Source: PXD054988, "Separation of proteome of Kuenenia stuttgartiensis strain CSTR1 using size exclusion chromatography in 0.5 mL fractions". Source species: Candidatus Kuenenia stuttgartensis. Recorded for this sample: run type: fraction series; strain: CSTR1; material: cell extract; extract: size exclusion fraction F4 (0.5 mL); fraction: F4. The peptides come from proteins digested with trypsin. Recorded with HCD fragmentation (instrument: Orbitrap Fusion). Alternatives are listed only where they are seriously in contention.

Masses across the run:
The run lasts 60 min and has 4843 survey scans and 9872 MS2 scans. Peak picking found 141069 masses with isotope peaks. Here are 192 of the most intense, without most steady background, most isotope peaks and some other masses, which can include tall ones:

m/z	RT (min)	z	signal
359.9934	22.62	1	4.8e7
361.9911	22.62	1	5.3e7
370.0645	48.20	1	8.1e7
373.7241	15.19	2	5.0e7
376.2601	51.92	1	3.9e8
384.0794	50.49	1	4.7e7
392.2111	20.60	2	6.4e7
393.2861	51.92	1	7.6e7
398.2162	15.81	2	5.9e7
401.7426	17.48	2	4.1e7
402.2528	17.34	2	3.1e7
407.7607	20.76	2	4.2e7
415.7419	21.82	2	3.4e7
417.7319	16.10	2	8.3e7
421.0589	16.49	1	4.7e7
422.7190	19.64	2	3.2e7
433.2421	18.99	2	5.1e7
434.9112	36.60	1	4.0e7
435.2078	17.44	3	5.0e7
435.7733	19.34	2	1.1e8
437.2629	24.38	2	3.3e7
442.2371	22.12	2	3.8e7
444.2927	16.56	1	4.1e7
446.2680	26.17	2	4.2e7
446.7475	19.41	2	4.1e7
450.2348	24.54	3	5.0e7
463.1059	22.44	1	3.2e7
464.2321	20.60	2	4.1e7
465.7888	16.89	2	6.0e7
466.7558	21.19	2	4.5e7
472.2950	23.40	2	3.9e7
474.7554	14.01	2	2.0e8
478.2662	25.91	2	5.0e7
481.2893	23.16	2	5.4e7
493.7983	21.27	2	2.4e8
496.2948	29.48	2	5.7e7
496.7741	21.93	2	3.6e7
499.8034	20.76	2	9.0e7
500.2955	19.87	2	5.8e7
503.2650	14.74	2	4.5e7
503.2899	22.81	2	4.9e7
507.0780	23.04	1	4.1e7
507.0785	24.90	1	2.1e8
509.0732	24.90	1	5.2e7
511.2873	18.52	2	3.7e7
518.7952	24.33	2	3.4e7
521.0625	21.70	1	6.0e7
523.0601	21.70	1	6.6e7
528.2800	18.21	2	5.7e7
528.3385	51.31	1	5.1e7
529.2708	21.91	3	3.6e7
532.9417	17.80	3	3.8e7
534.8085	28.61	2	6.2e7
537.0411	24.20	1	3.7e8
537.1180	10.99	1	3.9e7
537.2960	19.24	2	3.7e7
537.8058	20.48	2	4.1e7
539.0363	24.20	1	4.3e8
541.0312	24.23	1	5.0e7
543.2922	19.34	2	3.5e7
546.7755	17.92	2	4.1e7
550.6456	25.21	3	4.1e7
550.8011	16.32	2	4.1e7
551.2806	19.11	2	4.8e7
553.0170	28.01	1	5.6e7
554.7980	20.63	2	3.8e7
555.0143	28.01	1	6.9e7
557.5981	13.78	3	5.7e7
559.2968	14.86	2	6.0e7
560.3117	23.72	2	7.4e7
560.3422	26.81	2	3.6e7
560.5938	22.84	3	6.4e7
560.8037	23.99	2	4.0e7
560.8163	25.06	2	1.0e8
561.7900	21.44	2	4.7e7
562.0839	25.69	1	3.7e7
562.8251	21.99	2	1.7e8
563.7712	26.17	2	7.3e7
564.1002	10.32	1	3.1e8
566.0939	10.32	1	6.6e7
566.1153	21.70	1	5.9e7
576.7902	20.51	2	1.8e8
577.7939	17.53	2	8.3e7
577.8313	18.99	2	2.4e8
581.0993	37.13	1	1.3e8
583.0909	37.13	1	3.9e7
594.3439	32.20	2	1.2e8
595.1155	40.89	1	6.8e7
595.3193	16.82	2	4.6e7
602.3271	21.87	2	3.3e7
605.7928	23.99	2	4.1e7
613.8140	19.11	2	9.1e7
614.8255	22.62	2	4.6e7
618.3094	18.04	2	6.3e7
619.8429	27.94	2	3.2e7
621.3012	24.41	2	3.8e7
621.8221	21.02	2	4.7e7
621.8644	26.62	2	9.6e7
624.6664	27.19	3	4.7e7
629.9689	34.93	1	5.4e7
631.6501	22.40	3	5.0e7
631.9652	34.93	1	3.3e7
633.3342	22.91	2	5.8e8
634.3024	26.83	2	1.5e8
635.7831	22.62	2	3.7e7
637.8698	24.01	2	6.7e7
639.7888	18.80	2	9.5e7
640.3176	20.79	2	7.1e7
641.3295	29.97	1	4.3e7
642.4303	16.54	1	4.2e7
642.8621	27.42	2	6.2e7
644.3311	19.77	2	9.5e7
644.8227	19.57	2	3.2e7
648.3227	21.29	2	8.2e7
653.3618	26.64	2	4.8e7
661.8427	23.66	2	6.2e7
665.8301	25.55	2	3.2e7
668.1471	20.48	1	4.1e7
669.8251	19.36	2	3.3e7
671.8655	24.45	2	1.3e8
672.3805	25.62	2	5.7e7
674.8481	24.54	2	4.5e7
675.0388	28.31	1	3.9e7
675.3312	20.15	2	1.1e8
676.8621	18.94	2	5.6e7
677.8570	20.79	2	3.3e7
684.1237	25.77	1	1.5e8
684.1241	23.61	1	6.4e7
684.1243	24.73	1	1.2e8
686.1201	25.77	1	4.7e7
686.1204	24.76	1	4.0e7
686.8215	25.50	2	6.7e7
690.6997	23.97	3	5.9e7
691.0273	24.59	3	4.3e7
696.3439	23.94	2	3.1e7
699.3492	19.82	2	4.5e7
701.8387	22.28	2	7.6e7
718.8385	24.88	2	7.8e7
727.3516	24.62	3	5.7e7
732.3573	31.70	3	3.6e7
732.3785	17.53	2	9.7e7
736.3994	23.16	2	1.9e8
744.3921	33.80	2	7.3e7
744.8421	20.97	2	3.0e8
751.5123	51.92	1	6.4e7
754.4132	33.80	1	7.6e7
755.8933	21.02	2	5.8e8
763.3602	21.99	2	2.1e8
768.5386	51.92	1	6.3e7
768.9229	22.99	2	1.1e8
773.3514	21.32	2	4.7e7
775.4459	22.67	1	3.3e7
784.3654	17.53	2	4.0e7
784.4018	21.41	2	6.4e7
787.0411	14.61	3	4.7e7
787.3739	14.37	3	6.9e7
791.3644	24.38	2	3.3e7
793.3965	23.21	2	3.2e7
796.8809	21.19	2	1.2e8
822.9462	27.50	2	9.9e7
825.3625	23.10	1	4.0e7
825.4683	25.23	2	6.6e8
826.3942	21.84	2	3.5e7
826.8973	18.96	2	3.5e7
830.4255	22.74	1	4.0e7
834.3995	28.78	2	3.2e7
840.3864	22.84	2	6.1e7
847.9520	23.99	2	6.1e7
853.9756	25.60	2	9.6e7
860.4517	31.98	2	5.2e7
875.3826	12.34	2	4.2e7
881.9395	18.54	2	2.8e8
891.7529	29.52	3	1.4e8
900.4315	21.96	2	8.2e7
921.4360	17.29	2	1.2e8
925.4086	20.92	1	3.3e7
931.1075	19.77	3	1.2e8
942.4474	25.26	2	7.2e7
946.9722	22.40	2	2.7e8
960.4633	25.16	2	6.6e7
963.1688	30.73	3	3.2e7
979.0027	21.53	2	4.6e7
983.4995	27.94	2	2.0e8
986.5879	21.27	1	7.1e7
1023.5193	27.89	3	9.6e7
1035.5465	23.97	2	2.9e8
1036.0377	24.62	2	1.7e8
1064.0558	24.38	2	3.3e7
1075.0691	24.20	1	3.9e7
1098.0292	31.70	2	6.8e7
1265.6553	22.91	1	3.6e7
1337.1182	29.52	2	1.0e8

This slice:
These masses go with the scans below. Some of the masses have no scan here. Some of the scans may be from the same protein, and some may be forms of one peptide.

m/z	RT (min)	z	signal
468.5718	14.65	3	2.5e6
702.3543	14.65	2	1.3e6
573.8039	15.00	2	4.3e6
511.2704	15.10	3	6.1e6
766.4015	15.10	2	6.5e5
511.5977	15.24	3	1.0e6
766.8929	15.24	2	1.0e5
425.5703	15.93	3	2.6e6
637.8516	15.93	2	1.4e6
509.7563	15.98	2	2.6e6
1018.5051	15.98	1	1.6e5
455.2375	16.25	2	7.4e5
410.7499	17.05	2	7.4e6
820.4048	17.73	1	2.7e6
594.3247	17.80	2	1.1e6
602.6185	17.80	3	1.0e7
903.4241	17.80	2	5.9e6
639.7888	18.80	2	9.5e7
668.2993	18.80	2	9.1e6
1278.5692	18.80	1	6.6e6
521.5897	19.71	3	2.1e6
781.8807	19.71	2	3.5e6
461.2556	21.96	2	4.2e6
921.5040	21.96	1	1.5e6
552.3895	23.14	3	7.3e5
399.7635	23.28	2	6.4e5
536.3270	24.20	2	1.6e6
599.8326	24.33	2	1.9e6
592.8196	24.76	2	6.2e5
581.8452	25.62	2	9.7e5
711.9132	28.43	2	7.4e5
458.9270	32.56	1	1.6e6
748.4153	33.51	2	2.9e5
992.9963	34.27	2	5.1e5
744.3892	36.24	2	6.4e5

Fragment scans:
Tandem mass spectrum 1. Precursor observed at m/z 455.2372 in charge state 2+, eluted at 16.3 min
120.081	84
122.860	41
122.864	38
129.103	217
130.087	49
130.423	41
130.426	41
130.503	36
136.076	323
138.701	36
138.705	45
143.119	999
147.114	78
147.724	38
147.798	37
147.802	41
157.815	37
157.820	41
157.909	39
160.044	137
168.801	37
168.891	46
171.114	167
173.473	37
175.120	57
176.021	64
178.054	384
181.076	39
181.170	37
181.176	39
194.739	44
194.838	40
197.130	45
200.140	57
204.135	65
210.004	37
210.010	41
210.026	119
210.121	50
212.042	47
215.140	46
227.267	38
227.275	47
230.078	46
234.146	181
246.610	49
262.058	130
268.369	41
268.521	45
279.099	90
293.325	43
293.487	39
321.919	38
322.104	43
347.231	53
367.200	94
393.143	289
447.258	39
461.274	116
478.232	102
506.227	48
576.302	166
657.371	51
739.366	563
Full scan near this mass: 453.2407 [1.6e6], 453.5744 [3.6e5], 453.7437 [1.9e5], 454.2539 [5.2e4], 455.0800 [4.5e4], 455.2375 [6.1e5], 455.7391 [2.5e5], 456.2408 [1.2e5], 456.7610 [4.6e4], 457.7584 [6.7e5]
Explained peaks: y1 +K (147.114) | y2 +S (234.146) | y3 +I (347.231) | y4 +N (461.274) | y5 +D (576.302) | y6 +Y (739.366) | b2 +AV (171.114) | y1-H2O (129.103) | y1-NH3 (130.087) | a2 (143.119) | int. DN (230.078) | int. YD (279.099) | int. YDN (393.143) | int. YDNI (506.227) | Y immonium (136.076)
Leading candidate: AVYDNISK
Confidence: 99%

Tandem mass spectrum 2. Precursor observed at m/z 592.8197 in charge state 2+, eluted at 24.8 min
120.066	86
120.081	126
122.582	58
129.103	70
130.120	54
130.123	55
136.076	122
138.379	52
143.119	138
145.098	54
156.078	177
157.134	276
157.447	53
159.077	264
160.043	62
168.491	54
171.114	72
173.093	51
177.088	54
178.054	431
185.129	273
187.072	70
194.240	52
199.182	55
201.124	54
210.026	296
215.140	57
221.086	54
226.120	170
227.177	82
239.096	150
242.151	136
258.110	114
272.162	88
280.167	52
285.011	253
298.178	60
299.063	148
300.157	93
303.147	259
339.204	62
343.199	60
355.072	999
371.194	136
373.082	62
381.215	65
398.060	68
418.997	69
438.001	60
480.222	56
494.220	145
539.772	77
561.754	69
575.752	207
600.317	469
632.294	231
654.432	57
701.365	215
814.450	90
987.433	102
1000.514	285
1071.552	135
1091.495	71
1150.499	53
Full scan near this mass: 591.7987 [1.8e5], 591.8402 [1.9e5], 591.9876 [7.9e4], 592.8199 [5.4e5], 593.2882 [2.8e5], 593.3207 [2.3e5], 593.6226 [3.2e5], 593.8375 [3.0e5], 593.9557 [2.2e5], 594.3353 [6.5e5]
Explained peaks: y1 +H (156.078) | y2 +F (303.147) | y5 +PTV (600.317) | y6 +T (701.365) | y7 +L (814.450) | y9 +GE (1000.514) | y10 +A (1071.552) | b2 +IA (185.129) | b3 +G (242.151) | b4 +E (371.194) | a2 (157.134) | a4 (343.199) | int. AGE (258.110) | int. PTV-H2O (280.167) | int. PTV (298.178) | int. GEL (300.157) | F immonium (120.081)
Leading candidate: IAGELTPTVFH
Confidence: 99%

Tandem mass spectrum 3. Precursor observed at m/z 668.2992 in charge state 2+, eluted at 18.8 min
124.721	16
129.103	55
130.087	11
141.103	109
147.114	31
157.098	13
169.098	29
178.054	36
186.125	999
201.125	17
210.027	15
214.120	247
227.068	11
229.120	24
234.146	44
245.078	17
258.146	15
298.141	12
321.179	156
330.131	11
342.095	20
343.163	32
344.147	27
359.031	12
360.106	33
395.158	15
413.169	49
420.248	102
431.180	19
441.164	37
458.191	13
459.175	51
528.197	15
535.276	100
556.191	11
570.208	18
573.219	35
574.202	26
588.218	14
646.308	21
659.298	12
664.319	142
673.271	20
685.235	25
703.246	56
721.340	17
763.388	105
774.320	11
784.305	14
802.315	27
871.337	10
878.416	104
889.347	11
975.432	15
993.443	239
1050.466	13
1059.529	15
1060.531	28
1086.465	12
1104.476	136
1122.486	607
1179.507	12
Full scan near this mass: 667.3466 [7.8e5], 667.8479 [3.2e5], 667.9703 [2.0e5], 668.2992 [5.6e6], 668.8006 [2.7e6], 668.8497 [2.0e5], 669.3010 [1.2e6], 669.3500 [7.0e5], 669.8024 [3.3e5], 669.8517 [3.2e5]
Explained peaks: y1 +K (147.114) | y2 +S (234.146) | y3 +S (321.179) | y4 +V (420.248) | y5 +D (535.276) | y6 +E (664.319) | y7 +V (763.388) | y8 +D (878.416) | y9 +D (993.443) | y10 +E (1122.486) | b2 +(cam)-GV (214.120) | b3 +E (343.163) | b4 +D (458.191) | b5 +D (573.219) | y1-H2O (129.103) | y1-NH3 (130.087) | y6-H2O (646.308) | y9-H2O (975.432) | y10-H2O (1104.476) | a2 (186.125) | precursor-H2O(2+) (659.298) | int. VE-CO (201.125) | int. ED-H2O (227.068) | int. VE (229.120) | int. ED (245.078) | int. DDV (330.131) | int. EDD-H2O (342.095) | int. VED (344.147) | int. EDD (360.106) | int. EDVS (431.180) | int. VEDD (459.175)
Leading candidate: (cam)-GVEDDVEDVSSK
Confidence: 35%

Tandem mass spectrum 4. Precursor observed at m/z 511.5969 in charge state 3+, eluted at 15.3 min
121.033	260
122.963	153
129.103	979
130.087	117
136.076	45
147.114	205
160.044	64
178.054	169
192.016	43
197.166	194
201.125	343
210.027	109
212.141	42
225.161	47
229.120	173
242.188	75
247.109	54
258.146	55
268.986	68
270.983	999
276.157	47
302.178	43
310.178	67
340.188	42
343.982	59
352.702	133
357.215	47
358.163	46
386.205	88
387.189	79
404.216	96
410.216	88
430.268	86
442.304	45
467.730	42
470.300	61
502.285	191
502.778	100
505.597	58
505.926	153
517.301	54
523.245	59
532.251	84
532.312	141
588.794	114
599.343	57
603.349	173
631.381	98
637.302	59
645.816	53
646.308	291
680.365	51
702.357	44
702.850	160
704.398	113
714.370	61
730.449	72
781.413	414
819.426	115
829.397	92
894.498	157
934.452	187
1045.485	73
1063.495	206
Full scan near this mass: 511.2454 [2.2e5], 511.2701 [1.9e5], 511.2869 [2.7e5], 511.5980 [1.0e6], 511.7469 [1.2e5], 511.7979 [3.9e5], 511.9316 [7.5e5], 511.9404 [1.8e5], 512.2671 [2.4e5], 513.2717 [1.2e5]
Explained peaks: y1 +K (147.114) | y2 +E (276.157) | y3 +Q (404.216) | y4 +K (532.312) | y5 +A (603.349) | y5(2+) (302.178) | y6 +T (704.398) | y6(2+) (352.702) | y7 +D (819.426) | y7(2+) (410.216) | y8 +N(deam) (934.452) | y8(2+) (467.730) | y9 +E (1063.495) | y9(2+) (532.251) | y10(2+) +I (588.794) | y11(2+) +D (646.308) | y12(2+) +I (702.850) | b2 +KI (242.188) | b3 +D (357.215) | b4 +I (470.300) | b5 +E (599.343) | b6 +N(deam) (714.370) | b7 +D (829.397) | y1-H2O (129.103) | y1-NH3 (130.087) | y2-H2O (258.146) | y3-H2O (386.205) | y3-NH3 (387.189) | y9-H2O (1045.485) | y9-H2O(2+) (523.245) | y11-H2O(2+) (637.302) | b2-NH3 (225.161) | b3-NH3 (340.188) | a4 (442.304) | precursor-H2O(3+) (505.597) | precursor-NH3(3+) (505.926) | int. DIE (358.163)
Leading candidate: KIDIEN(deam)DTAKQEK
Confidence: 99%

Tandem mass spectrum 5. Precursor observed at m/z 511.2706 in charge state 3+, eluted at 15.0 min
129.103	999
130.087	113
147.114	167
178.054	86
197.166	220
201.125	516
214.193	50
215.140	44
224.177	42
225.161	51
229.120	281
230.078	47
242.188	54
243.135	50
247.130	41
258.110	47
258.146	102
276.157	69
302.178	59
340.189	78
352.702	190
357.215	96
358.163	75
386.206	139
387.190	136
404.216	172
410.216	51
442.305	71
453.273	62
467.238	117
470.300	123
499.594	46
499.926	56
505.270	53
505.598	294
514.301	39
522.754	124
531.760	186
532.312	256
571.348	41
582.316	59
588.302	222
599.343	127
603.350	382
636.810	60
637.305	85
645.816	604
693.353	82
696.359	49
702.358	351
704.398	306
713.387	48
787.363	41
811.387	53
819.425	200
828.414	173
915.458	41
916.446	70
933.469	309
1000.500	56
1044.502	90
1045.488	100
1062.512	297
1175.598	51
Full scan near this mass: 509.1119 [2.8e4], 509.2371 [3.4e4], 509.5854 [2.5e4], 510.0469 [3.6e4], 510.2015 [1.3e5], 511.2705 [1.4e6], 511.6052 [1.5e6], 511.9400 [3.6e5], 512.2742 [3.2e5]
Relative to scan 4, this peptide measures about 0.98 Da lighter. The peaks in common include scan 4's y3, y4, y5, y5(2+), y6, y6(2+), y7 and y7(2+). Moved by the same mass, divided by the ion's charge: that scan's b6 to 713.387, b7 to 828.414, y8 to 933.469, y8(2+) to 467.238, y9 to 1062.512.
Explained peaks: y1 +K (147.114) | y2 +E (276.157) | y3 +Q (404.216) | y4 +K (532.312) | y5 +A (603.350) | y5(2+) (302.178) | y6 +T (704.398) | y6(2+) (352.702) | y7 +D (819.425) | y7(2+) (410.216) | y8 +N (933.469) | y8(2+) (467.238) | y9 +E (1062.512) | y9(2+) (531.760) | y10 +I (1175.598) | y10(2+) (588.302) | y11(2+) +D (645.816) | y12(2+) +I (702.358) | b2 +KI (242.188) | b3 +D (357.215) | b4 +I (470.300) | b5 +E (599.343) | b6 +N (713.387) | b7 +D (828.414) | b9 +TA (1000.500) | b12(2+) +KQE (693.353) | y1-H2O (129.103) | y1-NH3 (130.087) | y2-H2O (258.146) | y3-H2O (386.206) | y3-NH3 (387.190) | y4-H2O (514.301) | y8-H2O (915.458) | y8-NH3 (916.446) | y9-H2O (1044.502) | y9-NH3 (1045.488) | y9-H2O(2+) (522.754) | y11-H2O(2+) (636.810) | y11-NH3(2+) (637.305) | b2-H2O (224.177) | b2-NH3 (225.161) | b3-NH3 (340.189) | b4-NH3 (453.273) | b5-NH3 (582.316) | b6-NH3 (696.359) | b7-NH3 (811.387) | a2 (214.193) | a4 (442.305) | a5 (571.348) | precursor-H2O(3+) (505.270) | precursor-NH3(3+) (505.598) | int. ID-CO (201.125) | int. IE-CO (215.140) | int. ID (229.120) | int. ND (230.078) | int. IE (243.135) | int. QE (258.110) | int. DIE (358.163)
Leading candidate: KIDIENDTAKQEK
Confidence: 99%

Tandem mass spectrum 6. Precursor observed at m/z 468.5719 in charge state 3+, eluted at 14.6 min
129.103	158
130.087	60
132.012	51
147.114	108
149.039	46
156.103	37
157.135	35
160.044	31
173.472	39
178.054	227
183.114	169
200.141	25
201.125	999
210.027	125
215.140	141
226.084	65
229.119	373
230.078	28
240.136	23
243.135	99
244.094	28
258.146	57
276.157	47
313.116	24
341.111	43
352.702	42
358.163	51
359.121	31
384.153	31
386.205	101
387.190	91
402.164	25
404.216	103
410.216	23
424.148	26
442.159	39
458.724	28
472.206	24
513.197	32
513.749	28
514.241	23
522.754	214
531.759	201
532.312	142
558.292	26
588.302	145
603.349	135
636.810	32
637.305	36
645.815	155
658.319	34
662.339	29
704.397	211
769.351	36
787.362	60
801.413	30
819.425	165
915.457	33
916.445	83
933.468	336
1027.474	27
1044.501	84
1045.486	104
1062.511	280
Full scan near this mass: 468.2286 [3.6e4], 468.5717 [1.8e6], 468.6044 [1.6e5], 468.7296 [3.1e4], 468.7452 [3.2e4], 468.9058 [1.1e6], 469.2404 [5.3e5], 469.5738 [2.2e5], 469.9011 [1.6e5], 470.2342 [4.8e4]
Relative to scan 5, this peptide measures about 128.10 Da lighter. Recurring here: scan 5's y6(2+), y7, y7(2+), y8, y9, y9(2+), y10(2+) and y11(2+). Moved by the same mass: that scan's b3 to 229.119 (b2 here).
Explained peaks: y1 +K (147.114) | y2 +E (276.157) | y3 +Q (404.216) | y4 +K (532.312) | y5 +A (603.349) | y6 +T (704.397) | y6(2+) (352.702) | y7 +D (819.425) | y7(2+) (410.216) | y8 +N (933.468) | y9 +E (1062.511) | y9(2+) (531.759) | y10(2+) +I (588.302) | y11(2+) +D (645.815) | b2 +ID (229.119) | y1-H2O (129.103) | y1-NH3 (130.087) | y2-H2O (258.146) | y3-H2O (386.205) | y3-NH3 (387.190) | y7-H2O (801.413) | y8-H2O (915.457) | y8-NH3 (916.445) | y8-NH3(2+) (458.724) | y9-H2O (1044.501) | y9-NH3 (1045.486) | y9-H2O(2+) (522.754) | y11-H2O(2+) (636.810) | y11-NH3(2+) (637.305) | a2 (201.125) | int. AK (200.141) | int. IE-CO (215.140) | int. EN-H2O (226.084) | int. ND (230.078) | int. IE (243.135) | int. EN (244.094) | int. END-H2O (341.111) | int. DIE (358.163) | int. END (359.121) | int. NDTA (402.164) | int. DIEN (472.206)
Leading candidate: IDIENDTAKQEK
Confidence: 99%

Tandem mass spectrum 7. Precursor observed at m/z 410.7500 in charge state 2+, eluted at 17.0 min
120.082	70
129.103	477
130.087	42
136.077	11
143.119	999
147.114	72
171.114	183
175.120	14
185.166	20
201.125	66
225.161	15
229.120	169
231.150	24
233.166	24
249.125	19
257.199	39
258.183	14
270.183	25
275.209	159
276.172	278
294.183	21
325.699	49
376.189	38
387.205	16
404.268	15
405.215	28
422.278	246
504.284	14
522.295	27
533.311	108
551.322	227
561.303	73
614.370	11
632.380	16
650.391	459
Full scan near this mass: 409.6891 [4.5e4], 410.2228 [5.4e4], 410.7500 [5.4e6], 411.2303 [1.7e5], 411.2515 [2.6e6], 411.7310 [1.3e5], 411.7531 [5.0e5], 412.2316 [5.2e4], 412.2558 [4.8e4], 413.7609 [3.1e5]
Explained peaks: y1 +K (147.114) | y2 +K (275.209) | y3 +F (422.278) | y4 +E (551.322) | y5 +V (650.391) | y5(2+) (325.699) | b2 +GI (171.114) | b3 +V (270.183) | y1-H2O (129.103) | y1-NH3 (130.087) | y2-H2O (257.199) | y2-NH3 (258.183) | y3-H2O (404.268) | y4-H2O (533.311) | y5-H2O (632.380) | a2 (143.119) | int. VE-CO (201.125) | int. VE (229.120) | int. FK (276.172) | int. VEF (376.189) | int. EFK-H2O (387.205) | int. EFK (405.215) | int. VEFK (504.284) | F immonium (120.082)
Leading candidate: GIVEFKK
Confidence: 85%

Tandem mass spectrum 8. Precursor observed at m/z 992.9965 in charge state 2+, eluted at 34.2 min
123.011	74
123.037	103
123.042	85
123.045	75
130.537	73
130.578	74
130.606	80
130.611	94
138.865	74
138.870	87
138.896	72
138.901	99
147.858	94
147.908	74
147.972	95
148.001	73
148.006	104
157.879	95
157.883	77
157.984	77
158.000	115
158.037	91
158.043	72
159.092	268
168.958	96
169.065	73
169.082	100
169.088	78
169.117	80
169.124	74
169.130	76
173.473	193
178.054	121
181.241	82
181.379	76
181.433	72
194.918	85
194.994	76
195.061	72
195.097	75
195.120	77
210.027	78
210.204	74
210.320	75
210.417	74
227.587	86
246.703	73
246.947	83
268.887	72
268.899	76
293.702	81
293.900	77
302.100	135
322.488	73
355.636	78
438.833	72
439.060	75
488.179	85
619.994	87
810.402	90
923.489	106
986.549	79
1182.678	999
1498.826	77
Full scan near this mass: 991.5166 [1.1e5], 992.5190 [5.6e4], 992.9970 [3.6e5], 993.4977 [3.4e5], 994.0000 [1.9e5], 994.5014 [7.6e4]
Explained peaks: y8 (986.549) | y10 +PV (1182.678) | b3 +DDA (302.100) | b4 +W (488.179) | W immonium (159.092)
Leading candidate: DDAWDSLPVEVQEQLIK
Confidence: 90%

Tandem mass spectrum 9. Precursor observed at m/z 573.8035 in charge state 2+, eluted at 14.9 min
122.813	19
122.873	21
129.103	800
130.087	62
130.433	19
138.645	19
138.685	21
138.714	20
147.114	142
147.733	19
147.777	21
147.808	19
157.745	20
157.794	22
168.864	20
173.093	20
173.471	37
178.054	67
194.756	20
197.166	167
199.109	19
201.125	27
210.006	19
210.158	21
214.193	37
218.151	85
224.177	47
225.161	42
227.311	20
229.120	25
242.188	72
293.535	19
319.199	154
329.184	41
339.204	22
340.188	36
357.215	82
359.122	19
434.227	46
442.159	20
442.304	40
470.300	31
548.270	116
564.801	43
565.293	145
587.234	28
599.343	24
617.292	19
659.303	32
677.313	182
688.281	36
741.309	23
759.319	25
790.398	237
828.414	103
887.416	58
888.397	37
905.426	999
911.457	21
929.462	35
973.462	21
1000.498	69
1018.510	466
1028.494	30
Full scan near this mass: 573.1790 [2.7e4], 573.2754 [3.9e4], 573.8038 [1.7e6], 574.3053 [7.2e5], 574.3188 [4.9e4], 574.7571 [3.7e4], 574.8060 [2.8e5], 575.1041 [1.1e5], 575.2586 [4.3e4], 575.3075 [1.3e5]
Relative to scan 5, the neutral mass is about 385.20 Da lighter. The peaks in common include scan 5's b2, b3, b4, b5, b7, b9 and y1. Shifted by that mass: that scan's y5 to 218.151 (y2 here), y6 to 319.199 (y3 here), y7 to 434.227 (y4 here), y8 to 548.270 (y5 here), y9 to 677.313 (y6 here).
Explained peaks: y1 +K (147.114) | y2 +A (218.151) | y3 +T (319.199) | y4 +D (434.227) | y5 +N (548.270) | y6 +E (677.313) | y7 +I (790.398) | y8 +D (905.426) | y9 +I (1018.510) | b2 +KI (242.188) | b3 +D (357.215) | b4 +I (470.300) | b5 +E (599.343) | b7 +ND (828.414) | b8 +T (929.462) | b9 +A (1000.498) | y1-H2O (129.103) | y1-NH3 (130.087) | y2-NH3 (201.125) | y6-H2O (659.303) | y8-H2O (887.416) | y8-NH3 (888.397) | b2-H2O (224.177) | b2-NH3 (225.161) | b3-H2O (339.204) | b3-NH3 (340.188) | b8-H2O (911.457) | a2 (214.193) | a4 (442.304) | precursor-H2O(2+) (564.801) | precursor-NH3(2+) (565.293) | int. TA (173.093) | int. ID (229.120) | int. END (359.122)
Leading candidate: KIDIENDTAK
Confidence: 99%

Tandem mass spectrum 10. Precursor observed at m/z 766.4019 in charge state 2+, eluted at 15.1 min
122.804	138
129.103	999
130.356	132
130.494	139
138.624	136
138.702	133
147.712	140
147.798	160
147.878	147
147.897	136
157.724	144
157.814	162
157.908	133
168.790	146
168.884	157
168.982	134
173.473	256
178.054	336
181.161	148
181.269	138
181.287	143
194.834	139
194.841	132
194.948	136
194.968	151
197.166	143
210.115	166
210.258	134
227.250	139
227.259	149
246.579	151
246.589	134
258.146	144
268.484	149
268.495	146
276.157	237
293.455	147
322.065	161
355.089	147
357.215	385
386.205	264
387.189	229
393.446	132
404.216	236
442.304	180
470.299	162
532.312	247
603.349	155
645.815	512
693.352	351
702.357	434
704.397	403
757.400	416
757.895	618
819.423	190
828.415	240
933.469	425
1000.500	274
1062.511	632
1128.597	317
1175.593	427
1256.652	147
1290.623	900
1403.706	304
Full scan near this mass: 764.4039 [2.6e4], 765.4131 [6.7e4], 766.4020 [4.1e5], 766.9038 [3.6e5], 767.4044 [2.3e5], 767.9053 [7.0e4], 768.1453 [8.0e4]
Same neutral mass as scan 5, at another charge and at about the same time. Recurring here: scan 5's y5, y6, y7, y8, y9, y10, y11(2+) and y12(2+).
Explained peaks: y2 +EK (276.157) | y3 +Q (404.216) | y4 +K (532.312) | y5 +A (603.349) | y6 +T (704.397) | y7 +D (819.423) | y8 +N (933.469) | y9 +E (1062.511) | y10 +I (1175.593) | y11 +D (1290.623) | y11(2+) (645.815) | y12 +I (1403.706) | y12(2+) (702.357) | b3 +KID (357.215) | b4 +I (470.299) | b7 +END (828.415) | b9 +TA (1000.500) | b10 +K (1128.597) | b11 +Q (1256.652) | b12(2+) +E (693.352) | y1-H2O (129.103) | y2-H2O (258.146) | y3-H2O (386.205) | y3-NH3 (387.189) | a4 (442.304) | precursor-H2O(2+) (757.400) | precursor-NH3(2+) (757.895)
Leading candidate: KIDIENDTAKQEK
Confidence: 99%

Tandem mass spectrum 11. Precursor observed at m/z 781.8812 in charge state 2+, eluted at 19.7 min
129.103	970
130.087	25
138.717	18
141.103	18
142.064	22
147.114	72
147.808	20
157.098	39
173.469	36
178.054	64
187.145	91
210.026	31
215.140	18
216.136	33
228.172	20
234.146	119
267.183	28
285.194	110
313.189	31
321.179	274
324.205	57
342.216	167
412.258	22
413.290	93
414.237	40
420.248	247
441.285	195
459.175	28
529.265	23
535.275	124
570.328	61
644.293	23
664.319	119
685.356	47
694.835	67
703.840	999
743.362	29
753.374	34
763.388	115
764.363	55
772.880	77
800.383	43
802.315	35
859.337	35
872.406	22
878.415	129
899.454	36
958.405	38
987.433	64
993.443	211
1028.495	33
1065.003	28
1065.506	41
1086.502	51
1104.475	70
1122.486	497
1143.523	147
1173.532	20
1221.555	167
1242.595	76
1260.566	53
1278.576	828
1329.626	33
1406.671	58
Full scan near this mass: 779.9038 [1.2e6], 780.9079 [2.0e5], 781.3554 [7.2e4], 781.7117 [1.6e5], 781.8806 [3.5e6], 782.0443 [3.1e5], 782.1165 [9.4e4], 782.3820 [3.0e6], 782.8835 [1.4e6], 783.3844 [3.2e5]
Explained peaks: y1 +K (147.114) | y2 +S (234.146) | y3 +S (321.179) | y4 +V (420.248) | y5 +D (535.275) | y6 +E (664.319) | y7 +V (763.388) | y8 +D (878.415) | y9 +D (993.443) | y10 +E (1122.486) | y11 +V (1221.555) | y12 +G (1278.576) | y13 +K (1406.671) | y13(2+) (703.840) | y14(2+) +V (753.374) | b2 +GV (157.098) | b3 +K (285.194) | b4 +G (342.216) | b5 +V (441.285) | b6 +E (570.328) | b7 +D (685.356) | b8 +D (800.383) | b9 +V (899.454) | b10 +E (1028.495) | b11 +D (1143.523) | b12 +V (1242.595) | b13 +S (1329.626) | y1-NH3 (130.087) | y2-H2O (216.136) | y10-H2O (1104.475) | y12-H2O (1260.566) | y13-H2O(2+) (694.835) | b3-H2O (267.183) | b4-H2O (324.205) | a2 (129.103) | a5 (413.290) | precursor-H2O(2+) (772.880) | int. VK (228.172) | int. KGVE (414.237) | int. VEDD (459.175)
Leading candidate: GVKGVEDDVEDVSSK
Confidence: 99%

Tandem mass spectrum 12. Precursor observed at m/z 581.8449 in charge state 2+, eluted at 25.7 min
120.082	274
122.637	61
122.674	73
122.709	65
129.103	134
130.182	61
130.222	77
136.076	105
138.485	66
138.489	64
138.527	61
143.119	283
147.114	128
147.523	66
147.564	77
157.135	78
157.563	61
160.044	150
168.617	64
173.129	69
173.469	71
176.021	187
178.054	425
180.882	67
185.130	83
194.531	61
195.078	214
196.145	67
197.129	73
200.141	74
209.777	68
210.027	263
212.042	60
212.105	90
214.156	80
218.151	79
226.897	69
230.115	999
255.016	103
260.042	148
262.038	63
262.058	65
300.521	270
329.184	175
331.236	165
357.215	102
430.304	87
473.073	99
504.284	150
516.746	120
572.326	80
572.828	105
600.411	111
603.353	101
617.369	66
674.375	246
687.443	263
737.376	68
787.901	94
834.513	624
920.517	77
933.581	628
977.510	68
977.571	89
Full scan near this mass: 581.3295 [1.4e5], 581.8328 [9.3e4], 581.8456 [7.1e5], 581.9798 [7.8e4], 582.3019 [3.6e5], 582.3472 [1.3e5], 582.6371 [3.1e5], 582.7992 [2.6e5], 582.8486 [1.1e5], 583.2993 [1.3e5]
Explained peaks: y1 +K (147.114) | y2 +A (218.151) | y3 +I (331.236) | y4 +V (430.304) | y6 +GL (600.411) | y7 +S (687.443) | y8 +F (834.513) | y9 +V (933.581) | b2 +TQ (230.115) | b3 +V (329.184) | y1-H2O (129.103) | y2-H2O (200.141) | b2-H2O (212.105) | int. SGLV (357.215) | F immonium (120.082)
Leading candidate: TQVFSGLVIAK
Confidence: 99%

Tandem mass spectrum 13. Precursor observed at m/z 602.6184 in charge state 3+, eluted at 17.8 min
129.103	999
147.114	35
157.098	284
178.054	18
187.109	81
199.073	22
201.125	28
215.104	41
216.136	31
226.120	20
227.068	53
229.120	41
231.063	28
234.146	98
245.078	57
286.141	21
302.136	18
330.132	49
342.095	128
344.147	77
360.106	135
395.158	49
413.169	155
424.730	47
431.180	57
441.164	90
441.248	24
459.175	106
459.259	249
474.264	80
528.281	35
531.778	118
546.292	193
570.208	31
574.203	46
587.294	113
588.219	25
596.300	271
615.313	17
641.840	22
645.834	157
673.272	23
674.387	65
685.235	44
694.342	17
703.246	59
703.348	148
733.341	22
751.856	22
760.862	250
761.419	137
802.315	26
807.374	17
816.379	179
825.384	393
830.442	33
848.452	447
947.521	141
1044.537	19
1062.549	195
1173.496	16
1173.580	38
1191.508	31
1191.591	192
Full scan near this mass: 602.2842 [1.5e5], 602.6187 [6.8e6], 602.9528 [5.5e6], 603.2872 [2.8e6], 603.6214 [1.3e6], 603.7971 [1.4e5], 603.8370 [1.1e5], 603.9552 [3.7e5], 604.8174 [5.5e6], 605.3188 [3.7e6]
Explained peaks: y1 +K (147.114) | y2 +S (234.146) | y4 +PQ (459.259) | y5 +S (546.292) | y6 +K (674.387) | y7 +S (761.419) | y8 +S (848.452) | y8(2+) (424.730) | y9 +V (947.521) | y9(2+) (474.264) | y10 +D (1062.549) | y10(2+) (531.778) | y11 +E (1191.591) | y11(2+) (596.300) | y12(2+) +V (645.834) | y13(2+) +D (703.348) | y14(2+) +D (760.862) | y15(2+) +E (825.384) | b2 +GV (157.098) | b3 +E (286.141) | y2-H2O (216.136) | y4-H2O (441.248) | y5-H2O (528.281) | y8-H2O (830.442) | y10-H2O (1044.537) | y11-H2O (1173.580) | y11-H2O(2+) (587.294) | y13-H2O(2+) (694.342) | y14-H2O(2+) (751.856) | y15-H2O(2+) (816.379) | a2 (129.103) | int. VS (187.109) | int. VE-CO (201.125) | int. DV (215.104) | int. PQ (226.120) | int. ED-H2O (227.068) | int. VE (229.120) | int. DD (231.063) | int. ED (245.078) | int. DVS (302.136) | int. DDV (330.132) | int. EDD-H2O (342.095) | int. VED (344.147) | int. EDD (360.106) | int. EDVS (431.180) | int. VEDD (459.175)
Leading candidate: GVEDDVEDVSSKSPQSK
Confidence: 99%

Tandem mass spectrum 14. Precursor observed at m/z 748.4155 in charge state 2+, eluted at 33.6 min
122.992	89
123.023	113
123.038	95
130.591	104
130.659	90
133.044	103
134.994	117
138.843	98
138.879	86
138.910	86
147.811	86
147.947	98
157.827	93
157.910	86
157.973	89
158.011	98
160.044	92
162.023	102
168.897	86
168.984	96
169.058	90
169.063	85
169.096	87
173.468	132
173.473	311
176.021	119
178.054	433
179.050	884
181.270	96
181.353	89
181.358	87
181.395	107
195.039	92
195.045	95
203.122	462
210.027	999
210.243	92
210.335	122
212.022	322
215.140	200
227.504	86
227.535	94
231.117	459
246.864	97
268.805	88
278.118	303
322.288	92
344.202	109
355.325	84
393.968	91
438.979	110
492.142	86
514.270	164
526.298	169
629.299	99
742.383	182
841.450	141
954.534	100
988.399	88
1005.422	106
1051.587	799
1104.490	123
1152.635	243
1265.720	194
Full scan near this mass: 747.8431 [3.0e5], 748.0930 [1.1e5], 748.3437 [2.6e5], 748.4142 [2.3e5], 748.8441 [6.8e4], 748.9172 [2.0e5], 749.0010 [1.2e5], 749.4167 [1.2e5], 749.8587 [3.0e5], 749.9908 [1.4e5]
Explained peaks: y4 (514.270) | y5 +D (629.299) | y6 +I (742.383) | y7 +V (841.450) | y8 +L (954.534) | y9 +P (1051.587) | y9(2+) (526.298) | y10 +T (1152.635) | y11 +I (1265.720) | b2 +MV (231.117) | b3 +I (344.202) | a2 (203.122)
Leading candidate: MVITPLVIDFGYK
Confidence: 99%

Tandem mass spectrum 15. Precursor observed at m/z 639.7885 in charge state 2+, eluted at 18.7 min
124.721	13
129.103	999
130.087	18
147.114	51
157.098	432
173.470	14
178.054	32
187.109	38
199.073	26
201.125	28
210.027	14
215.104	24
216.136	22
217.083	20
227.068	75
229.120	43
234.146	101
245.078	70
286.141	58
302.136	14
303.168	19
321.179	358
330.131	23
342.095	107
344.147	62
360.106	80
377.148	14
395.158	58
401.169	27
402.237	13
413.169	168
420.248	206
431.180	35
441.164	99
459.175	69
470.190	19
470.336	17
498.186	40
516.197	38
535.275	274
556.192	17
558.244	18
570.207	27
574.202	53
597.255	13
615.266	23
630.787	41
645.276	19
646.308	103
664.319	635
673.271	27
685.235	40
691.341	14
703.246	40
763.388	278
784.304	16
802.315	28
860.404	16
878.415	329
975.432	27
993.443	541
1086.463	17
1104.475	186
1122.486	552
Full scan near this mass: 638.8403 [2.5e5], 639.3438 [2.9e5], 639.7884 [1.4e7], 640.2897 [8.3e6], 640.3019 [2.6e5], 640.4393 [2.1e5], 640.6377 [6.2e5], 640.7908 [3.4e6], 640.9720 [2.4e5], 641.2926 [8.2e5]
Relative to scan 11, this peptide measures about 284.19 Da lighter. Shared peaks include scan 11's y3, y4, y5, y6, y7, y8, y9 and y10. Moved by the same mass: that scan's b6 to 286.141 (b3 here), b7 to 401.169 (b4 here), b8 to 516.197 (b5 here), b9 to 615.266 (b6 here).
Explained peaks: y1 +K (147.114) | y2 +S (234.146) | y3 +S (321.179) | y4 +V (420.248) | y5 +D (535.275) | y6 +E (664.319) | y7 +V (763.388) | y8 +D (878.415) | y9 +D (993.443) | y10 +E (1122.486) | b2 +GV (157.098) | b3 +E (286.141) | b4 +D (401.169) | b5 +D (516.197) | b6 +V (615.266) | y1-NH3 (130.087) | y2-H2O (216.136) | y3-H2O (303.168) | y4-H2O (402.237) | y6-H2O (646.308) | y8-H2O (860.404) | y9-H2O (975.432) | y10-H2O (1104.475) | b5-H2O (498.186) | b6-H2O (597.255) | a2 (129.103) | precursor-H2O(2+) (630.787) | int. VS (187.109) | int. VE-CO (201.125) | int. DV (215.104) | int. ED-CO (217.083) | int. ED-H2O (227.068) | int. VE (229.120) | int. ED (245.078) | int. DVS (302.136) | int. DDV (330.131) | int. EDD-H2O (342.095) | int. VED (344.147) | int. EDD (360.106) | int. EDVS (431.180) | int. VEDD (459.175)
Leading candidate: GVEDDVEDVSSK
Confidence: 99%

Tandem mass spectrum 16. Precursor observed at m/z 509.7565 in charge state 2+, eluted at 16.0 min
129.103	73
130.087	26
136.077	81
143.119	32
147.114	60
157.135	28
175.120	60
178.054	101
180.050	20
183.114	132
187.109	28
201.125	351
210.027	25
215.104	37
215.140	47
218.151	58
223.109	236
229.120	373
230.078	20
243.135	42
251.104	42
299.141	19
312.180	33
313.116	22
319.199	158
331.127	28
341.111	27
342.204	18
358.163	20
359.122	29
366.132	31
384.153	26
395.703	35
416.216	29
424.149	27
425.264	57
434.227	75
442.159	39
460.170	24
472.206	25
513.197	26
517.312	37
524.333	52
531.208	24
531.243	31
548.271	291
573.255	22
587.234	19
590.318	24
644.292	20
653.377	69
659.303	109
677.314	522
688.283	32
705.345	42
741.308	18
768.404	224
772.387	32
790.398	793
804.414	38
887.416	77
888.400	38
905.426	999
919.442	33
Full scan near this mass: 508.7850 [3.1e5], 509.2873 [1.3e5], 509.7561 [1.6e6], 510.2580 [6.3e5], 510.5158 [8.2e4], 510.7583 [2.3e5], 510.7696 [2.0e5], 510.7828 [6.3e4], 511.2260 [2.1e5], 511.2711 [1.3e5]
Compared with scan 9, the neutral mass is about 128.09 Da lighter. The peaks in common include that scan's y1, y2, y3, y4, y5, y6, y7 and y8. Shifted by that mass: scan 9's b3 to 229.120 (b2 here), b4 to 342.204 (b3 here).
Explained peaks: y1 +K (147.114) | y2 +A (218.151) | y3 +T (319.199) | y4 +D (434.227) | y5 +N (548.271) | y6 +E (677.314) | y7 +I (790.398) | y7(2+) (395.703) | y8 +D (905.426) | b2 +ID (229.120) | b3 +I (342.204) | y1-H2O (129.103) | y1-NH3 (130.087) | y4-H2O (416.216) | y5-NH3 (531.243) | y6-H2O (659.303) | y7-H2O (772.387) | y8-H2O (887.416) | y8-NH3 (888.400) | a2 (201.125) | int. IE-CO (215.140) | int. ND (230.078) | int. IE (243.135) | int. NDT-H2O (313.116) | int. NDT (331.127) | int. END-H2O (341.111) | int. DIE (358.163) | int. END (359.122) | int. ENDT (460.170) | int. DIEN (472.206)
Leading candidate: IDIENDTAK
Confidence: 99%

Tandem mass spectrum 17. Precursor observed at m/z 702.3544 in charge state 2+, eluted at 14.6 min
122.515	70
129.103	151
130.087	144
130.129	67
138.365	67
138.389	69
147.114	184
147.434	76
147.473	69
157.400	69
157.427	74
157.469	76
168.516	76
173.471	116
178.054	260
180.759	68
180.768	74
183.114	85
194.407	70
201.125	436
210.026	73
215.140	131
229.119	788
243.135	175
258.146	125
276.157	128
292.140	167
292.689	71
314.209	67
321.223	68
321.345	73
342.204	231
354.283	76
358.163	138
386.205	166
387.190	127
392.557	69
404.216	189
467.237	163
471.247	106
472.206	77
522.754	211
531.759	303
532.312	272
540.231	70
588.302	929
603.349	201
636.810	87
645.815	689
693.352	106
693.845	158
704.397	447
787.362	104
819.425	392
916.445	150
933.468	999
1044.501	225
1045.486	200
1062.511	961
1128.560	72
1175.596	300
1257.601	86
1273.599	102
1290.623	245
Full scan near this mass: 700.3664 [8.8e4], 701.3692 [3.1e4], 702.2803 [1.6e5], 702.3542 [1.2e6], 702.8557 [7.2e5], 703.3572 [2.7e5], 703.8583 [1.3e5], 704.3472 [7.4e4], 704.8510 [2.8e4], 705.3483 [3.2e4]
The same neutral mass as scan 6, in a different charge state and at about the same time. Recurring here: scan 6's y5, y6, y7, y8, y9, y9(2+), y10(2+) and y11(2+).
Explained peaks: y1 +K (147.114) | y2 +E (276.157) | y3 +Q (404.216) | y4 +K (532.312) | y5 +A (603.349) | y6 +T (704.397) | y7 +D (819.425) | y8 +N (933.468) | y8(2+) (467.237) | y9 +E (1062.511) | y9(2+) (531.759) | y10 +I (1175.596) | y10(2+) (588.302) | y11 +D (1290.623) | y11(2+) (645.815) | b2 +ID (229.119) | b3 +I (342.204) | b4 +E (471.247) | b10 (1128.560) | b11 +E (1257.601) | y1-H2O (129.103) | y1-NH3 (130.087) | y2-H2O (258.146) | y3-H2O (386.205) | y3-NH3 (387.190) | y8-NH3 (916.445) | y9-H2O (1044.501) | y9-NH3 (1045.486) | y9-H2O(2+) (522.754) | y11-NH3 (1273.599) | y11-H2O(2+) (636.810) | a2 (201.125) | a3 (314.209) | precursor-H2O(2+) (693.352) | precursor-NH3(2+) (693.845) | int. IE-CO (215.140) | int. IE (243.135) | int. DIE (358.163) | int. DIEN (472.206)
Leading candidate: IDIENDTAKQEK
Confidence: 99%

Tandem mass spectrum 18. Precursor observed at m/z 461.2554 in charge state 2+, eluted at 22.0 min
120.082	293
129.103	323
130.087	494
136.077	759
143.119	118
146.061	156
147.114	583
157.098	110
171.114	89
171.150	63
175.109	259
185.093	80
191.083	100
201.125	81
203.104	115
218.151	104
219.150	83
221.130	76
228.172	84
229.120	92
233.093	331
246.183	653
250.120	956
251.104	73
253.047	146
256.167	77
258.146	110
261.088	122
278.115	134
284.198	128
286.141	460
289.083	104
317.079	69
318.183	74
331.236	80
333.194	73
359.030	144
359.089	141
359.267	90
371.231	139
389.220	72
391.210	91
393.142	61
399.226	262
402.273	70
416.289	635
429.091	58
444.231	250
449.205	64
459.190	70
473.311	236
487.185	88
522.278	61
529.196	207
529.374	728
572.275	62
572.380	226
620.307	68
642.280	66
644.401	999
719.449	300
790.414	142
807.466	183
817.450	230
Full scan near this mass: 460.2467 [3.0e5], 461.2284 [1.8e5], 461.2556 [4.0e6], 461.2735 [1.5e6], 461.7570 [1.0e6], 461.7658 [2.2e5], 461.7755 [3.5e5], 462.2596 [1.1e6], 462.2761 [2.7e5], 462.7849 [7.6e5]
Explained peaks: y1 +K (147.114) | y2 +V (246.183) | y3 +I (359.267) | y4 +G (416.289) | y5 +L (529.374) | y6 +D (644.401) | y7 +Y (807.466) | b2 +NY (278.115) | b3 +D (393.142) | y1-H2O (129.103) | y1-NH3 (130.087) | y2-H2O (228.172) | b2-NH3 (261.088) | a2 (250.120) | int. LG-CO (143.119) | int. LG (171.114) | int. DL-CO (201.125) | int. DL (229.120) | int. LGI (284.198) | int. DLG (286.141) | int. DLGI (399.226) | int. YDLG (449.205) | Y immonium (136.077)
Leading candidate: NYDLGIVK
Confidence: 99%

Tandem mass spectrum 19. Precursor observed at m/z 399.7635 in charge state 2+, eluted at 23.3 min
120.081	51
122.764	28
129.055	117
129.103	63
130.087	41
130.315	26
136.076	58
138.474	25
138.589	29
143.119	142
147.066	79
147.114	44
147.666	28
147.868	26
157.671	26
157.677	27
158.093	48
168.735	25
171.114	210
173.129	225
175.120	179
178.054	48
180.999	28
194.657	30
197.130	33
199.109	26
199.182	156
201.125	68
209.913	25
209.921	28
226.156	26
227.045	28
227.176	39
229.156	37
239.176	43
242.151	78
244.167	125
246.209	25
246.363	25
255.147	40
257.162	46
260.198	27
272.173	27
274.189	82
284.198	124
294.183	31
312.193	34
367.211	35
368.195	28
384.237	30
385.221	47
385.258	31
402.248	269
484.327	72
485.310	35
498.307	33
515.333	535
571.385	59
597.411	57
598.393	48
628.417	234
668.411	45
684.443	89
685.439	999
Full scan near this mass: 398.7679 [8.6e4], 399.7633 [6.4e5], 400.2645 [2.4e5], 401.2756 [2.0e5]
Explained peaks: y1 +R (175.120) | y2 +V (274.189) | y3 +Q (402.248) | y4 +L (515.333) | y5 +L (628.417) | y6 +G (685.439) | b2 +LG (171.114) | b3 +L (284.198) | y1-NH3 (158.093) | y2-NH3 (257.162) | y3-H2O (384.237) | y3-NH3 (385.221) | y4-NH3 (498.307) | y6-NH3 (668.411) | a2 (143.119) | int. LL-CO (199.182) | int. LL (227.176) | int. LQ (242.151)
Leading candidate: LGLLQVR
Confidence: 99%

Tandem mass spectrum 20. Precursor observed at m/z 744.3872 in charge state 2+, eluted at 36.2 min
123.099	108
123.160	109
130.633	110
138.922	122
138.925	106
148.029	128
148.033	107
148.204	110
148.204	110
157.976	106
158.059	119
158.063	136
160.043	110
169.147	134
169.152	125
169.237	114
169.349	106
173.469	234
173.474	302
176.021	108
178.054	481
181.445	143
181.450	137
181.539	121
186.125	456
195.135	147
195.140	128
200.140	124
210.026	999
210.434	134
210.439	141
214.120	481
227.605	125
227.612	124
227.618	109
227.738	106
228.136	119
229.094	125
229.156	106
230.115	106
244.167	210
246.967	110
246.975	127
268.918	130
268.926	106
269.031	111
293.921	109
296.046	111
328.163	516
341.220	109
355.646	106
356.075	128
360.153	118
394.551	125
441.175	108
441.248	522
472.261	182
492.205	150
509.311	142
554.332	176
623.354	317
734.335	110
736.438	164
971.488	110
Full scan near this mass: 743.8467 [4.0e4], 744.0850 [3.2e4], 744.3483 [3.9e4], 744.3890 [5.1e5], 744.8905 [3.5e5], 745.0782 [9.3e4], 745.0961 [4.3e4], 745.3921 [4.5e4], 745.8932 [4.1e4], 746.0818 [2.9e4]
Explained peaks: y5 (492.205) | y7 +IE (734.335) | b2 +NV (214.120) | b3 +N (328.163) | b4 +L (441.248) | b5 +L (554.332) | y4-H2O (360.153) | b6-H2O (623.354) | b7-H2O (736.438) | a2 (186.125) | int. NLL (341.220)
Leading candidate: NVNLLSIIENNTGS
Confidence: 85%

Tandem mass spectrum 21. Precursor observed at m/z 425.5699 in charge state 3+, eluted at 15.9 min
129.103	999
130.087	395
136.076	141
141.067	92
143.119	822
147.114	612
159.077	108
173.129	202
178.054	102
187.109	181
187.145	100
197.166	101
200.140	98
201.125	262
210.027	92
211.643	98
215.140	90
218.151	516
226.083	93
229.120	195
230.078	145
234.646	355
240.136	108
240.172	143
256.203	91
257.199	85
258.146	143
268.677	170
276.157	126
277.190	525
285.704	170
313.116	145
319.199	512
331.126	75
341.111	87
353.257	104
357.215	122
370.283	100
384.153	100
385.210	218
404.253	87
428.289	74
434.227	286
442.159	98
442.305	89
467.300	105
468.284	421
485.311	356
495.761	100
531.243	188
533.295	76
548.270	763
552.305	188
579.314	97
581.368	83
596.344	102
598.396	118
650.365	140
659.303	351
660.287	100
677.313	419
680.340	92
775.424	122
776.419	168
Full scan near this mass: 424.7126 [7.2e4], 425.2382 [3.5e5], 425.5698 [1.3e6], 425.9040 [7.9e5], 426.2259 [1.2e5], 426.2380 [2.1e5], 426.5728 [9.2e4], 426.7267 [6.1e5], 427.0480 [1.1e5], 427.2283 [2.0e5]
Compared with scan 9, the neutral mass is about 128.10 Da heavier. Recurring here: that scan's y1, y2, y3, y4, y5 and y6. Moved by the same mass: that scan's b2 to 370.283 (b3 here), b3 to 485.311 (b4 here), b4 to 598.396 (b5 here).
Explained peaks: y1 +K (147.114) | y2 +A (218.151) | y3 +T (319.199) | y4 +D (434.227) | y5 +N (548.270) | y6 +E (677.313) | b2 +KK (257.199) | b2(2+) (129.103) | b3 +I (370.283) | b4 +D (485.311) | b5 +I (598.396) | y1-NH3 (130.087) | y2-H2O (200.140) | y2-NH3 (201.125) | y5-NH3 (531.243) | y6-H2O (659.303) | y6-NH3 (660.287) | b2-NH3 (240.172) | b3-NH3 (353.257) | b4-H2O (467.300) | b4-NH3 (468.284) | b4-NH3(2+) (234.646) | b5-NH3 (581.368) | int. ID (229.120) | int. ND (230.078) | int. NDT-H2O (313.116) | int. NDT (331.126) | int. KID (357.215)
Leading candidate: KKIDIENDTAK
Confidence: 99%

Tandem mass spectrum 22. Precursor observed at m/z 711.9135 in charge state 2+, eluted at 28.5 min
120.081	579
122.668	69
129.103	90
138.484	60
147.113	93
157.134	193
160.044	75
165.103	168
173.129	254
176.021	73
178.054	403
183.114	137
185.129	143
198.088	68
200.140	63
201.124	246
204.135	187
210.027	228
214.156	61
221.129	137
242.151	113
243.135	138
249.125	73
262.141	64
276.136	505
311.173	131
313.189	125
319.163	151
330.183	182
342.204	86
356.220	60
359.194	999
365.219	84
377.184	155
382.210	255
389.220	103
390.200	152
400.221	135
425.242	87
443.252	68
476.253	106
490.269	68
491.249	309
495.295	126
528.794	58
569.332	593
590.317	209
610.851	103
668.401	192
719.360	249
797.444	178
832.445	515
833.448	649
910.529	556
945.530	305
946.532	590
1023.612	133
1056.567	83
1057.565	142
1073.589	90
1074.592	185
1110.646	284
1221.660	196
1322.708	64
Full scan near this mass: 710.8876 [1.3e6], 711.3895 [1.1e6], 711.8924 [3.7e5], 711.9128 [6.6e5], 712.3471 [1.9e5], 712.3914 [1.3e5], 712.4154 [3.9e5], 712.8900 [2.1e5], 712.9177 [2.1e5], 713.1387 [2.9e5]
Explained peaks: y1 +K (147.113) | y2 +D (262.141) | y3 +P (359.194) | y5 +PI (569.332) | y6 +V (668.401) | y7 +E (797.444) | y8 +I (910.529) | y9 +I (1023.612) | y10 +S (1110.646) | b2 +AL (185.129) | b3 +Q (313.189) | b4 +S (400.221) | y1-H2O (129.103) | y11-H2O(2+) (610.851) | b4-H2O (382.210) | b5-H2O (495.295) | a2 (157.134) | int. IEV (342.204) | int. IIE (356.220) | int. SIIE (443.252)
Leading candidate: ALQSIIEVPIPDK
Confidence: 99%

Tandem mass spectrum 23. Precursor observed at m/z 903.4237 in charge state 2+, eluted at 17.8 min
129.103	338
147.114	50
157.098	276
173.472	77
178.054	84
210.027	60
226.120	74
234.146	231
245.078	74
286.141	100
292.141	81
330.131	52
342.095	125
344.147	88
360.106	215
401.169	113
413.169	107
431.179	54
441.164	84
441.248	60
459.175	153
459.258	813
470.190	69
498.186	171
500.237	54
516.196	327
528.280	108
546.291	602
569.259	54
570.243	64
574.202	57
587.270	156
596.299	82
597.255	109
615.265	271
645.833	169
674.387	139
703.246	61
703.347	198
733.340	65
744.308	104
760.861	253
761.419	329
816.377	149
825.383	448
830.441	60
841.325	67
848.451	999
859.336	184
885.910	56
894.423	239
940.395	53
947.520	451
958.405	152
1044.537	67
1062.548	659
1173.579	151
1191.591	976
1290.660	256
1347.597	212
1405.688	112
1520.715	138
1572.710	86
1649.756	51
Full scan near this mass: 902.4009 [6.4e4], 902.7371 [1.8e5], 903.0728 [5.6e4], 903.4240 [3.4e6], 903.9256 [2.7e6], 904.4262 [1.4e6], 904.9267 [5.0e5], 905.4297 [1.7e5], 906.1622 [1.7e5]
Same neutral mass as scan 13, in a different charge state and at about the same time. The peaks in common include that scan's y9, y10, y11, y11(2+), y12(2+), y13(2+), y14(2+) and y15(2+).
Explained peaks: y1 +K (147.114) | y2 +S (234.146) | y4 +PQ (459.258) | y5 +S (546.291) | y6 +K (674.387) | y7 +S (761.419) | y8 +S (848.451) | y9 +V (947.520) | y10 +D (1062.548) | y11 +E (1191.591) | y11(2+) (596.299) | y12 +V (1290.660) | y12(2+) (645.833) | y13 +D (1405.688) | y13(2+) (703.347) | y14 +D (1520.715) | y14(2+) (760.861) | y15 +E (1649.756) | y15(2+) (825.383) | b2 +GV (157.098) | b3 +E (286.141) | b4 +D (401.169) | b5 +D (516.196) | b6 +V (615.265) | b7 +E (744.308) | b8 +D (859.336) | b9 +V (958.405) | b13 (1347.597) | b15 +PQ (1572.710) | y4-H2O (441.248) | y5-H2O (528.280) | y8-H2O (830.441) | y10-H2O (1044.537) | y11-H2O (1173.579) | y15-H2O(2+) (816.377) | b5-H2O (498.186) | b6-H2O (597.255) | b8-H2O (841.325) | b9-H2O (940.395) | a2 (129.103) | a6 (587.270) | precursor-H2O(2+) (894.423) | int. PQ (226.120) | int. ED (245.078) | int. DDV (330.131) | int. EDD-H2O (342.095) | int. VED (344.147) | int. EDD (360.106) | int. EDVS (431.179) | int. VEDD (459.175)
Leading candidate: GVEDDVEDVSSKSPQSK
Confidence: 99%

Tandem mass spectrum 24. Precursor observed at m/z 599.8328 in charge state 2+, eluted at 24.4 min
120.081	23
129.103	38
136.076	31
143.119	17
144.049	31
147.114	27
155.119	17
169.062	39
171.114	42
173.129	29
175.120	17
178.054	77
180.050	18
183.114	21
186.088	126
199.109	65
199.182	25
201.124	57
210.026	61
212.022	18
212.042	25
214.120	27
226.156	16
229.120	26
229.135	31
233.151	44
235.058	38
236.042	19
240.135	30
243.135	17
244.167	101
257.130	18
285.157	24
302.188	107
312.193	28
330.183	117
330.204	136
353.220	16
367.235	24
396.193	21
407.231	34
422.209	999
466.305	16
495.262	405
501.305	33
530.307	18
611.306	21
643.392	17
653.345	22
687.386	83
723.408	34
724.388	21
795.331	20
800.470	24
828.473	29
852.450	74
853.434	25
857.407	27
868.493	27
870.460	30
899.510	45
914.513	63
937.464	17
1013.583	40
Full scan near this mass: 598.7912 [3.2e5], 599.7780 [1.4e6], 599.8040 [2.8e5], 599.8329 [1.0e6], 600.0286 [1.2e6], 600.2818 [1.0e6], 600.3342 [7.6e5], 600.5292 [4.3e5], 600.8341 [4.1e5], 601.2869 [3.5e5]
Explained peaks: y1 +K (147.114) | y2 +P (244.167) | y5 +GTV (501.305) | y6 +W (687.386) | y7 +I (800.470) | y8 +N (914.513) | y9 +V (1013.583) | b2 +GQ (186.088) | b3 +V (285.157) | y1-H2O (129.103) | y2-H2O (226.156) | b2-NH3 (169.062) | b5-NH3 (495.262)
Leading candidate: GQVNIWGTVPK
Confidence: 99%

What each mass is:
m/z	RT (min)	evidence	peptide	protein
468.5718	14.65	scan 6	IDIENDTAKQEK	E
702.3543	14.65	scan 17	IDIENDTAKQEK	E
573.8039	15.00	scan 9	KIDIENDTAK	E
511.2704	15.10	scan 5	KIDIENDTAKQEK	E
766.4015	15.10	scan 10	KIDIENDTAKQEK	E
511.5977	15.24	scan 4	KIDIEN(deam)DTAKQEK	E
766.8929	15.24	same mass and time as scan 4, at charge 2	KIDIEN(deam)DTAKQEK	E
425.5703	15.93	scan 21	KKIDIENDTAK	E
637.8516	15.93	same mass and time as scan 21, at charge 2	KKIDIENDTAK	E
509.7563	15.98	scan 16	IDIENDTAK	E
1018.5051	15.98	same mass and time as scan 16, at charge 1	IDIENDTAK	E
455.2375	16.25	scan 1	AVYDNISK	nifJ
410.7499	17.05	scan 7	GIVEFKK	E
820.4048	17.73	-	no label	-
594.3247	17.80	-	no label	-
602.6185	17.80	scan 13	GVEDDVEDVSSKSPQSK	E
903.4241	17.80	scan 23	GVEDDVEDVSSKSPQSK	E
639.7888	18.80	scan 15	GVEDDVEDVSSK	E
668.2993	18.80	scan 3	(cam)-GVEDDVEDVSSK (only a guess)	E, if the peptide is right
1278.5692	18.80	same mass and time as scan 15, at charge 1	GVEDDVEDVSSK	E
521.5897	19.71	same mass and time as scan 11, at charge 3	GVKGVEDDVEDVSSK	E
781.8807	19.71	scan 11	GVKGVEDDVEDVSSK	E
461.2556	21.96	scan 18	NYDLGIVK	Amidohydrolase (Q1PZA6)
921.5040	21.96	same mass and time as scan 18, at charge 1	NYDLGIVK	Amidohydrolase (Q1PZA6)
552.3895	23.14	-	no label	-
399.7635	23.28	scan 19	LGLLQVR	nifJ
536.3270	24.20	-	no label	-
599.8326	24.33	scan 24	GQVNIWGTVPK	nifJ
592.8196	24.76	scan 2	IAGELTPTVFH	nifJ
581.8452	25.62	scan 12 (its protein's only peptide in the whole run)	TQVFSGLVIAK	RPL19 (rests on one peptide)
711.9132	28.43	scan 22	ALQSIIEVPIPDK	nifJ
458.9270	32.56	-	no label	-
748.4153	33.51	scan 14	MVITPLVIDFGYK	Amidohydrolase (Q1PZA6)
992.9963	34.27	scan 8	DDAWDSLPVEVQEQLIK	nifJ
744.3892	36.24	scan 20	NVNLLSIIENNTGS	Amidohydrolase (Q1PZA6)

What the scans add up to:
- Scans 1, 2, 8, 19, 22 and 24: 6 peptides of Pyruvate:ferredoxin (Flavodoxin) oxidoreductase (nifJ, Q1Q552, Kuenenia stuttgartiensis). These scans cover residues 47-57, 100-110, 297-303, 384-391, 526-542 and 615-627 of its 1192 residues.
- Scans 4, 5, 6, 7, 9, 10, 11, 13, 15, 16, 17, 21 and 23: 9 peptides of Sec-independent protein translocase protein TatA (E, Q1Q688, Kuenenia stuttgartiensis). These scans cover residues 35-75 of its 77 residues. Scan 3 may belong here too.
- Scans 14, 18 and 20: 3 peptides of Amidohydrolase (KsCSTR_08220, Q1PZA6, Kuenenia stuttgartiensis). These scans cover residues 136-149, 213-225 and 277-284 of its 618 residues.